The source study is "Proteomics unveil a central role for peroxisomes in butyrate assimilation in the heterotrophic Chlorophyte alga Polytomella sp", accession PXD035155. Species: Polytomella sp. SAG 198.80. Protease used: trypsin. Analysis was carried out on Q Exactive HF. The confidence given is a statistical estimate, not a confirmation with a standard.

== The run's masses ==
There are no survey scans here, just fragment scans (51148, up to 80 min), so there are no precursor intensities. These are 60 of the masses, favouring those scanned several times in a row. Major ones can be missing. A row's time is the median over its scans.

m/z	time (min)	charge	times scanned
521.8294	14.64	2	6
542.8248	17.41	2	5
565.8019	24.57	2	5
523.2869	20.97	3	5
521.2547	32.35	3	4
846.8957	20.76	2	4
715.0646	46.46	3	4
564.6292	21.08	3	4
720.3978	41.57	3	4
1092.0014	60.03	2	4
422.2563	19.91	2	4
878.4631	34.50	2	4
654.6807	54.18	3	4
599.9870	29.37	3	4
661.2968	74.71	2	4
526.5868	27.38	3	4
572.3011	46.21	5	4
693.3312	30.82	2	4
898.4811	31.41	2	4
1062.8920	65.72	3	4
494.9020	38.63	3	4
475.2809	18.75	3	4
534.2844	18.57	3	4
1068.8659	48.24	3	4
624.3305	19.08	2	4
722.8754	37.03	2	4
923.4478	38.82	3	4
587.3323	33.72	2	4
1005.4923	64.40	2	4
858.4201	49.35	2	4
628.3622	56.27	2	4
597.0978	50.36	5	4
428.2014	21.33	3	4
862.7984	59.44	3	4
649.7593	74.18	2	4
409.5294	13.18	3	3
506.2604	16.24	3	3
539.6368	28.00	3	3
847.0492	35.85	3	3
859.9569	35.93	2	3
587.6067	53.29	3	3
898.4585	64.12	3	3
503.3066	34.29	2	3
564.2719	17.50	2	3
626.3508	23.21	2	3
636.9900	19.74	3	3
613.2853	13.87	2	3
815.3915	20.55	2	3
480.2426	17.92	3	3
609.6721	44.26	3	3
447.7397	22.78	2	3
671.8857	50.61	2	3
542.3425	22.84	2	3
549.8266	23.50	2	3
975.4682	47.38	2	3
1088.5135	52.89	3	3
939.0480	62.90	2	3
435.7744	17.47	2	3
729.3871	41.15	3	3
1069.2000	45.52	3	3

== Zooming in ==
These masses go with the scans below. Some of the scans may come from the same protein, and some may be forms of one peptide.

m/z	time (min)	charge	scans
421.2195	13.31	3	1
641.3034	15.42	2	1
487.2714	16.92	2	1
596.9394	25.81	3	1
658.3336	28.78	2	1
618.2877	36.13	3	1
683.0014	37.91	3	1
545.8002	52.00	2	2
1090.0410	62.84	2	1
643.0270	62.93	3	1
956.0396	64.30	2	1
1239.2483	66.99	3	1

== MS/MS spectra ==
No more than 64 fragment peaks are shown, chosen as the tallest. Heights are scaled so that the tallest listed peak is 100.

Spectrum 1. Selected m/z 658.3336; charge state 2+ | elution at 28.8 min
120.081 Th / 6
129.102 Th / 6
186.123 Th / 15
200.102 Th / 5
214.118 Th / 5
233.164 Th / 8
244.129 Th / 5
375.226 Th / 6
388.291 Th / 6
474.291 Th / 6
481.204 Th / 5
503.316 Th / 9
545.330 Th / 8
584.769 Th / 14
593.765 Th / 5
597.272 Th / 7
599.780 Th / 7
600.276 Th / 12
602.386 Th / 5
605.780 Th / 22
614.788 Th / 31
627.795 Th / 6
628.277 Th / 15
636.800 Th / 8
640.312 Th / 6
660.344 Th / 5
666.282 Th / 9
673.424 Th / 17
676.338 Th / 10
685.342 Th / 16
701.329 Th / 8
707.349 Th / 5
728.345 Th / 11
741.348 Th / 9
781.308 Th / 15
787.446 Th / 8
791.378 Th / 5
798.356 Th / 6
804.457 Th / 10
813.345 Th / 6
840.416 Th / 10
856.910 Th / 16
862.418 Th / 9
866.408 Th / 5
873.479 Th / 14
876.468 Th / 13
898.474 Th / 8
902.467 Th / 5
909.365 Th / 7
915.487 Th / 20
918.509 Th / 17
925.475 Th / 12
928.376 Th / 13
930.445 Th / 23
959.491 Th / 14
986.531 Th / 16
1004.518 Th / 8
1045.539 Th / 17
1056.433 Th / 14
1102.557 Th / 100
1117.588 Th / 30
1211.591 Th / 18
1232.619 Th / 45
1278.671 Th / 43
Matched peaks: 375.226 is y3, 474.291 is y4, 545.330 is y5, 787.446 is y7, 1045.539 is y9, 1102.557 is y10, 214.118 is b2, 129.102 is y1-H2O, 244.129 is y2-H2O, 898.474 is y8-H2O, 186.123 is a2
Proposed sequence: NVGEEELAVLDK - 80%

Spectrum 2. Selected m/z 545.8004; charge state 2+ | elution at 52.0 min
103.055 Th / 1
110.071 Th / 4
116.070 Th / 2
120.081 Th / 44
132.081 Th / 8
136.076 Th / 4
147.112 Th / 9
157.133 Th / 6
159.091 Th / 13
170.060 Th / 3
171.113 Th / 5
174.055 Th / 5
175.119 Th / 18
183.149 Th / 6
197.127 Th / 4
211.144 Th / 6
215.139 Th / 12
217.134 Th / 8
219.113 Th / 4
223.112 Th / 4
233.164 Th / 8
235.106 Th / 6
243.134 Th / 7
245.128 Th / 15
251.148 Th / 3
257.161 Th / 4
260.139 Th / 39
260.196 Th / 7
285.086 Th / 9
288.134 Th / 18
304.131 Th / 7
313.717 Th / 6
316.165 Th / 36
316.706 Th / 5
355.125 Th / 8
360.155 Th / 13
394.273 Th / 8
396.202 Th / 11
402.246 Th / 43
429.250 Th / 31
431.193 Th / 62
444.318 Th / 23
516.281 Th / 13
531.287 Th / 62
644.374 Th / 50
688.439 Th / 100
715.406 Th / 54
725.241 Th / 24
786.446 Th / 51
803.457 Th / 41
Matched peaks: 147.112 is y1, 260.196 is y2, 444.318 is y4, 688.439 is y6, 288.134 is b2, 786.446 is y7-NH3, 260.139 is a2, 316.165 is internal-PFA, 360.155 is internal-DPF, 429.250 is internal-PFAI, 431.193 is internal-DPFA, 120.081 is imm F, 159.091 is imm W
Proposed sequence: TWDPFAIIK - 99%

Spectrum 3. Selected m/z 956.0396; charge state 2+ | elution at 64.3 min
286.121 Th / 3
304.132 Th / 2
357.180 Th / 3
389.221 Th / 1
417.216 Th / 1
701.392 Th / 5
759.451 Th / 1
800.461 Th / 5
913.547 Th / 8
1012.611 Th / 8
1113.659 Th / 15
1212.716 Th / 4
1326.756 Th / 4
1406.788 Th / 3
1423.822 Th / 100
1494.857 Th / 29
Matched peaks: 701.392 is y7, 800.461 is y8, 913.547 is y9, 1012.611 is y10, 1113.659 is y11, 1423.822 is y14, 1494.857 is y15, 304.132 is b3, 417.216 is b4, 1406.788 is y14-NH3, 286.121 is b3-H2O, 389.221 is a4
Proposed sequence: MTAIAPNVTVLVGELVGAR - 99%

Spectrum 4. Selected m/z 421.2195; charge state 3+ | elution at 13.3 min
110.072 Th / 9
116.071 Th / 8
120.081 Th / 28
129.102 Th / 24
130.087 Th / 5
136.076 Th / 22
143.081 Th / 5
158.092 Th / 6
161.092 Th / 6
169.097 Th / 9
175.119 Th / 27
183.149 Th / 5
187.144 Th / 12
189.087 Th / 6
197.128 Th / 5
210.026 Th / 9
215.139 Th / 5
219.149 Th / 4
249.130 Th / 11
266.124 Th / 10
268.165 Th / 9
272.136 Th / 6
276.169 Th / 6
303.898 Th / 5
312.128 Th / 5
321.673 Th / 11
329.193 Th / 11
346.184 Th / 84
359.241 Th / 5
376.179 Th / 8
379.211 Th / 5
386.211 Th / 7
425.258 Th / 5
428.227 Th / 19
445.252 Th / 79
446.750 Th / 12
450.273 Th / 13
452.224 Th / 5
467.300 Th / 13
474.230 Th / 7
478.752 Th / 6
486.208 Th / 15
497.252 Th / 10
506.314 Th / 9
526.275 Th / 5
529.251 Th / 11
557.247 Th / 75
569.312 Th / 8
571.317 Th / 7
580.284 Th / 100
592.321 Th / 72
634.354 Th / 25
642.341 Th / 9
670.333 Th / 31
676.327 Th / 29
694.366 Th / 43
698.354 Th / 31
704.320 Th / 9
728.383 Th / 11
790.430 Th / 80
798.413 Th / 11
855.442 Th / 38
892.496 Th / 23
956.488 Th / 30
Matched peaks: 175.119 is y1, 346.184 is y3, 445.252 is y4, 592.321 is y5, 486.208 is b4, 557.247 is b5, 670.333 is b6, 158.092 is y1-NH3, 272.136 is y2-NH3, 428.227 is y4-NH3, 529.251 is a5, 266.124 is internal-HGA, 379.211 is internal-HGAI, 110.072 is imm H, 120.081 is imm F, 136.076 is imm Y
Proposed sequence: YQHGAIFVGNR - 99%

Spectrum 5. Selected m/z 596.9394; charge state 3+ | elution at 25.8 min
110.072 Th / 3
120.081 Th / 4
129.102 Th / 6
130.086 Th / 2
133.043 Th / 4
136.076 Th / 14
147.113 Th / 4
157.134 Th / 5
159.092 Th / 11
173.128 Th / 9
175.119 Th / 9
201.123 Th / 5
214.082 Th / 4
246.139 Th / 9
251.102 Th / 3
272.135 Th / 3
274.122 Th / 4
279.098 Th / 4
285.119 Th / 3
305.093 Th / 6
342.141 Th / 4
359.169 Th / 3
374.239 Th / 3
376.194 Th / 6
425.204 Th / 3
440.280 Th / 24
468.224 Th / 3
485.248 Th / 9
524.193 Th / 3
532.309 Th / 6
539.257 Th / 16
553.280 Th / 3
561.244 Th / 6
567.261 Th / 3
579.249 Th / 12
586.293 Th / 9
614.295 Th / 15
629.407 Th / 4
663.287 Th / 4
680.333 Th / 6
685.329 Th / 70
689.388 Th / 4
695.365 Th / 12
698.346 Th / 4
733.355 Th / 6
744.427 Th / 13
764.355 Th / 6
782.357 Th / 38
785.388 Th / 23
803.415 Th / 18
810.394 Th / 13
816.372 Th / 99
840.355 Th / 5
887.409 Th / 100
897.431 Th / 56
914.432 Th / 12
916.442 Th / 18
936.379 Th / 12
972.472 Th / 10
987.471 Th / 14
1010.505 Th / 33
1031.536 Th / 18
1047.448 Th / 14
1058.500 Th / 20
Matched peaks: 175.119 is y1, 698.346 is y6, 785.388 is y7, 916.442 is y8, 987.471 is y9, 1058.500 is y10, 274.122 is b3, 110.072 is imm H
Proposed sequence: AAMEEAQAAMSSLHDAR - 90%
Probably mixed in: LALSDYSALNK, charge 2, m/z 597.82; its peaks: 147.113 is y1, 374.239 is y3, 532.309 is y5, 810.394 is y7, 897.431 is y8

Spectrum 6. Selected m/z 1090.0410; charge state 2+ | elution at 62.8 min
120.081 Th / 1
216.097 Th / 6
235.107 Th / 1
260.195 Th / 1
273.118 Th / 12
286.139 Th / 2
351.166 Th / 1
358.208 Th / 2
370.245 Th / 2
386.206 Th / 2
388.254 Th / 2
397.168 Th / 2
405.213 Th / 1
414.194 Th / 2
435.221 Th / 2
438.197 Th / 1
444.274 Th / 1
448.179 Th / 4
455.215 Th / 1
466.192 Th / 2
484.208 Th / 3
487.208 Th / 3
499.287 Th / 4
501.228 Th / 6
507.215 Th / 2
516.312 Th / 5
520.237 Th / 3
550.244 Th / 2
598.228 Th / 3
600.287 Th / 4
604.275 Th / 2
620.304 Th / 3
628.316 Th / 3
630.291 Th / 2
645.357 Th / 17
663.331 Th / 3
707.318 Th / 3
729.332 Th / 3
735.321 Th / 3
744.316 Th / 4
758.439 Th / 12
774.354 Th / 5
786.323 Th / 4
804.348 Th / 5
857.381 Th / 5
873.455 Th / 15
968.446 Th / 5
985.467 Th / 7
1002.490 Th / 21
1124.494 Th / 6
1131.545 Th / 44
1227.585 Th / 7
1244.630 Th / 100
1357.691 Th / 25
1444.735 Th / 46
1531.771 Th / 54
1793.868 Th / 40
Matched peaks: 260.195 is y2, 388.254 is y3, 516.312 is y4, 645.357 is y5, 758.439 is y6, 873.455 is y7, 1002.490 is y8, 1131.545 is y9, 1244.630 is y10, 1444.735 is y12, 1531.771 is y13, 1793.868 is y15, 216.097 is b2, 273.118 is b3, 386.206 is b4, 501.228 is b5, 735.321 is b7, 370.245 is y3-H2O, 499.287 is y4-NH3, 628.316 is y5-NH3, 985.467 is y8-NH3, 1227.585 is y10-NH3, 484.208 is b5-NH3, 630.291 is b6-H2O, 804.348 is b8-H2O, 358.208 is a4, 235.107 is internal-FS, 286.139 is internal-GLD, 414.194 is internal-QGLD, 435.221 is internal-FSSI, 120.081 is imm F
Proposed sequence: SQGLDFSSILEEDIEQQLK - 99%

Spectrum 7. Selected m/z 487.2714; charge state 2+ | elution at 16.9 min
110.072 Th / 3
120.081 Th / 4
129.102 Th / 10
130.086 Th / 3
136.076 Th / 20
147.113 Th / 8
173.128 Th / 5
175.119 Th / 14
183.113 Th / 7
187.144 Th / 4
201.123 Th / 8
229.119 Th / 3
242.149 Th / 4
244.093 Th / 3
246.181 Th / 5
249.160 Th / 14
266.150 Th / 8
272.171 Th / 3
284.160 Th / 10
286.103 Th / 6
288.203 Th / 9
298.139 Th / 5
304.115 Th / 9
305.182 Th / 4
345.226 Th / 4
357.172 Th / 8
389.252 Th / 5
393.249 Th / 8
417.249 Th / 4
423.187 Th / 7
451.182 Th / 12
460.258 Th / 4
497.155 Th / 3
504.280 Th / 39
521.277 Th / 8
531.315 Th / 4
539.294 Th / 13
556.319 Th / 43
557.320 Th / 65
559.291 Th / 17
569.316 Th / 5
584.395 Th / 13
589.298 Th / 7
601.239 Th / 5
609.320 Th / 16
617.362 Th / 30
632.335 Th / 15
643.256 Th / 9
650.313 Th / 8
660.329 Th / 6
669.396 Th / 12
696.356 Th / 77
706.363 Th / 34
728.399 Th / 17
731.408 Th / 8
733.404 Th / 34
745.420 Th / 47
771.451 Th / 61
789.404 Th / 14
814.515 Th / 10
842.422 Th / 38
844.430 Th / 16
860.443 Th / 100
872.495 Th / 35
Matched peaks: 175.119 is y1, 288.203 is y2, 417.249 is y3, 504.280 is y4, 617.362 is y5, 745.420 is y6, 860.443 is y7, 229.119 is b2, 357.172 is b3, 728.399 is y6-NH3, 842.422 is y7-H2O, 201.123 is a2
Proposed sequence: IDQISELR - 99%

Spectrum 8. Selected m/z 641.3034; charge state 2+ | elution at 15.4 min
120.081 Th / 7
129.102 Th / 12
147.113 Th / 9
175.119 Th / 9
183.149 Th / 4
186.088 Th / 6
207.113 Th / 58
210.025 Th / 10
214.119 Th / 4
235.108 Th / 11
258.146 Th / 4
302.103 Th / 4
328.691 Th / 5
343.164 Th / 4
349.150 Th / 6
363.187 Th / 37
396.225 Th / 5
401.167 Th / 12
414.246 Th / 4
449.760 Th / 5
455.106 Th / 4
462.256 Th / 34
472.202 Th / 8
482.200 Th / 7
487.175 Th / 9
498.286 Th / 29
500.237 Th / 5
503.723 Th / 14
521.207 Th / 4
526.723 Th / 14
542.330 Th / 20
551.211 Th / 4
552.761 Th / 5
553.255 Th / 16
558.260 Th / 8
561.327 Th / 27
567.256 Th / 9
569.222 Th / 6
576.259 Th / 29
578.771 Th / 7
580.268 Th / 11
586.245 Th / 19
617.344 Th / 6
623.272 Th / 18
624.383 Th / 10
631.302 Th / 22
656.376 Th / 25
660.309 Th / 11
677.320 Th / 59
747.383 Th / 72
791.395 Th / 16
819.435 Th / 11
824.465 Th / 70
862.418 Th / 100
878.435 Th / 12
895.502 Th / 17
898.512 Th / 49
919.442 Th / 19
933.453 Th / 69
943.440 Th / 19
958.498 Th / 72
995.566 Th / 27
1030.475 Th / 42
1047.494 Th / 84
Matched peaks: 147.113 is y1, 363.187 is y3, 462.256 is y4, 561.327 is y5, 747.383 is y7, 862.418 is y8, 933.453 is y9, 1047.494 is y10, 235.108 is b2, 349.150 is b3, 129.102 is y1-H2O, 258.146 is y2-H2O, 1030.475 is y10-NH3, 207.113 is a2, 186.088 is internal-NA, 401.167 is internal-DADV, 120.081 is imm F
Proposed sequence: SFNADADVVSEK - 99%

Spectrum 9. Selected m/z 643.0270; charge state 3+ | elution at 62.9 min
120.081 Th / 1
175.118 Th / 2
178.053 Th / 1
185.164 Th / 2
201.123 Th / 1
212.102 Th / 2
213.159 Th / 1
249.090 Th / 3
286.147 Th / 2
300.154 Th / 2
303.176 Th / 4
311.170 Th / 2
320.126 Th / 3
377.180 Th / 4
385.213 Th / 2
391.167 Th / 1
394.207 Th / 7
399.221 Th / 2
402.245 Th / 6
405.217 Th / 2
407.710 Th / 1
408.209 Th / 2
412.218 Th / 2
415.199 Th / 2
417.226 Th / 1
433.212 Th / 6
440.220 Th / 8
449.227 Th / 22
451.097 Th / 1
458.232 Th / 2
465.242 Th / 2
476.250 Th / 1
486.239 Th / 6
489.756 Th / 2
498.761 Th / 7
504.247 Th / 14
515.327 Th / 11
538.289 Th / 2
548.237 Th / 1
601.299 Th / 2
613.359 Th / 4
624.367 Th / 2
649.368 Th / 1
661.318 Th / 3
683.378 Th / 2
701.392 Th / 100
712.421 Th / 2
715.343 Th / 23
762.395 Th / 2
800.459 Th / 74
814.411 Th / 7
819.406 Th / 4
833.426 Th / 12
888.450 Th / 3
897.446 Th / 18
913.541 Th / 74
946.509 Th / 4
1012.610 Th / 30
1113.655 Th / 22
Against scan 3, this peptide measures about 15.99 Da heavier. Shared peaks include that scan's y7, y8, y9, y10 and y11. Shifted by that mass: that scan's b3 to 320.126, b4 to 433.212.
Matched peaks: 175.118 is y1, 303.176 is y3, 402.245 is y4, 515.327 is y5, 701.392 is y7, 800.459 is y8, 913.541 is y9, 1012.610 is y10, 1113.655 is y11, 712.421 is y14 2+, 249.090 is b2, 320.126 is b3, 433.212 is b4, 504.247 is b5, 601.299 is b6, 715.343 is b7, 814.411 is b8, 286.147 is y3-NH3, 683.378 is y7-H2O, 415.199 is b4-H2O, 486.239 is b5-H2O, 897.446 is b9-H2O, 405.217 is a4, 476.250 is a5, 185.164 is internal-VL-CO, 201.123 is internal-VT, 212.102 is internal-PN, 213.159 is internal-VL, 300.154 is internal-GEL, 311.170 is internal-PNV, 399.221 is internal-LVGE, 412.218 is internal-PNVT, 624.367 is internal-PNVTVL
Proposed sequence: M[Oxidation]TAIAPNVTVLVGELVGAR - 99%

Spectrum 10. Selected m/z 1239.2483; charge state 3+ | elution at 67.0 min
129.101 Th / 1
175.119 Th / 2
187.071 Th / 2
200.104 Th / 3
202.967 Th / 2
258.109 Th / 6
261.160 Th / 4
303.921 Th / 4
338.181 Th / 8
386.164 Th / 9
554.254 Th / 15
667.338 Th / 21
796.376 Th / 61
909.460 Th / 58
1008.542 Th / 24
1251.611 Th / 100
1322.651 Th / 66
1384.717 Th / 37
Matched peaks: 175.119 is y1, 338.181 is y2, 554.254 is y4, 667.338 is y5, 796.376 is y6, 909.460 is y7, 1008.542 is y8, 1251.611 is y10, 1322.651 is y11, 187.071 is b2, 258.109 is b3, 386.164 is b4, 200.104 is internal-AQ
Proposed sequence: DAAQISM[Oxidation]GTEISQDDLSNIQM[Oxidation]LADQVIELSEYR - 90%

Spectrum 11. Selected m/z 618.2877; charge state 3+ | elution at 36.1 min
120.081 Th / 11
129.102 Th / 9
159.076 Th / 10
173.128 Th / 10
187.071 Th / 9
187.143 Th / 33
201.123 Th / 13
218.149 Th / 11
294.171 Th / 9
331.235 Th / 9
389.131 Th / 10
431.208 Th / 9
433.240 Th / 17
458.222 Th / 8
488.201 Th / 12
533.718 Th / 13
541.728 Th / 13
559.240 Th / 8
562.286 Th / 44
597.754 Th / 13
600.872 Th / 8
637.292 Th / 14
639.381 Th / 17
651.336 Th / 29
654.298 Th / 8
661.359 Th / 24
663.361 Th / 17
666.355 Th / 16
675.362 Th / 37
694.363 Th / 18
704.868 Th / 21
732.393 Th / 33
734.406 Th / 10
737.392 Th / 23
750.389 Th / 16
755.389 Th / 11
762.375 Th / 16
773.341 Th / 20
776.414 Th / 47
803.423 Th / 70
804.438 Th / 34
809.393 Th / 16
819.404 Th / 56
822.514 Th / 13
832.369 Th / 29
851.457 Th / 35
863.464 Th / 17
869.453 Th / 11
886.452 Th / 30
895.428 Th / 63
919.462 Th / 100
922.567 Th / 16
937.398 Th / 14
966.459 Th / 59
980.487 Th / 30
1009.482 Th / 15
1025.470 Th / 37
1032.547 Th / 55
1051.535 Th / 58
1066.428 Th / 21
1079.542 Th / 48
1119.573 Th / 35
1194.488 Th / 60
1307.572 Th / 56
Matched peaks: 433.240 is y4, 562.286 is y5, 675.362 is y6, 776.414 is y7, 1051.535 is y9, 187.071 is b2, 389.131 is b4, 488.201 is b5, 559.240 is b6, 129.102 is y1-H2O, 886.452 is y8-H2O, 159.076 is a2, 120.081 is imm F
Proposed sequence: DASDVAQDFQTLESAQK - 98%

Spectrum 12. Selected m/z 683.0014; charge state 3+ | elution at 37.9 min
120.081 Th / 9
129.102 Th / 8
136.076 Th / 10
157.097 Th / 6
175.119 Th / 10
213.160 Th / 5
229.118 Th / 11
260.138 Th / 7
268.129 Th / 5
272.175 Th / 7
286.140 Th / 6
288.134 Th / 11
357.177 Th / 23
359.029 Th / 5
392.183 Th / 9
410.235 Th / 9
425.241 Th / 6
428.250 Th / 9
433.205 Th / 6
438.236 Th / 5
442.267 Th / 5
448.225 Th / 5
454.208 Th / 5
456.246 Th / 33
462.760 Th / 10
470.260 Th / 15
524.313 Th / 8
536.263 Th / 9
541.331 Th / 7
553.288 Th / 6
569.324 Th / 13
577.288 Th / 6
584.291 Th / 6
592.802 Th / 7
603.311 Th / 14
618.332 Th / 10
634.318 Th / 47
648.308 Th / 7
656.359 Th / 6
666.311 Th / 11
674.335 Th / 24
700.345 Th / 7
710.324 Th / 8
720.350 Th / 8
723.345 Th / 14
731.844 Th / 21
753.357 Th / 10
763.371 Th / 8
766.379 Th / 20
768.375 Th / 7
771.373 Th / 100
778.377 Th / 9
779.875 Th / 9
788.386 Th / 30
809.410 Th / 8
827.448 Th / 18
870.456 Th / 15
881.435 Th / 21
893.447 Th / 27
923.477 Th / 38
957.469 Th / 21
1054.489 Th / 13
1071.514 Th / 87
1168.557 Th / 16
Matched peaks: 577.288 is y6, 634.318 is y7, 771.373 is y8, 870.456 is y9, 957.469 is y10, 1071.514 is y11, 536.263 is y11 2+, 592.802 is y12 2+, 674.335 is y13 2+, 731.844 is y14 2+, 788.386 is y15 2+, 881.435 is y16 2+, 286.140 is b3, 129.102 is y1-H2O, 753.357 is y8-H2O, 1054.489 is y11-NH3, 584.291 is y12-NH3 2+, 723.345 is y14-NH3 2+, 779.875 is y15-NH3 2+, 268.129 is b3-H2O, 454.208 is b4-H2O, 157.097 is a2, 229.118 is internal-ID, 260.138 is internal-TW-CO, 288.134 is internal-TW, 392.183 is internal-IDY, 136.076 is imm Y
Proposed sequence: SPTWIDYINSVHGNTAGSK - 99%

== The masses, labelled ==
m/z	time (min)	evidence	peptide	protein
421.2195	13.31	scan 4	YQHGAIFVGNR	Serine/threonine-protein phosphatase (A0A7S0V3D6)
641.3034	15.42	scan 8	SFNADADVVSEK	Nop domain-containing protein (A0A7S0YG14)
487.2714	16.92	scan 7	IDQISELR	Serine/threonine-protein phosphatase (A0A7S0V3D6)
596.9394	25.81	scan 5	AAMEEAQAAMSSLHDAR	Serine/threonine-protein phosphatase (A0A7S0V3D6)
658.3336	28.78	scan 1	NVGEEELAVLDK (uncertain)	Nop domain-containing protein (A0A7S0YG14), if the peptide is right
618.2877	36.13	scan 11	DASDVAQDFQTLESAQK	Nop domain-containing protein (A0A7S0YG14)
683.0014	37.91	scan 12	SPTWIDYINSVHGNTAGSK	Serine/threonine-protein phosphatase (A0A7S0V3D6)
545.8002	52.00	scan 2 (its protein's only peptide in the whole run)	TWDPFAIIK	KRR1 small subunit processome component (A0A7S0UKS7) (rests on one peptide)
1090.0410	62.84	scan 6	SQGLDFSSILEEDIEQQLK	Nop domain-containing protein (A0A7S0YG14)
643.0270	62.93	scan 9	M[Oxidation]TAIAPNVTVLVGELVGAR	Nop domain-containing protein (A0A7S0YG14)
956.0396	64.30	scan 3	MTAIAPNVTVLVGELVGAR	Nop domain-containing protein (A0A7S0YG14)
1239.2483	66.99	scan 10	DAAQISM[Oxidation]GTEISQDDLSNIQM[Oxidation]LADQVIELSEYR	Nop domain-containing protein (A0A7S0YG14)

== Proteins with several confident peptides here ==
- Scans 3, 6, 8, 9, 10 and 11: 5 peptides of Nop domain-containing protein (PPAR00522_LOCUS10683, A0A7S0YG14, Polytomella parva). These scans cover residues 23-39, 214-265, 276-294 and 426-437 of its 446 residues. Scan 1 may belong here too.
- Scans 4, 5, 7 and 12: 4 peptides of Serine/threonine-protein phosphatase (PPAR00522_LOCUS13700, A0A7S0V3D6, Polytomella parva). These scans cover residues 270-280, 369-387, 392-408 and 736-743 of its 909 residues.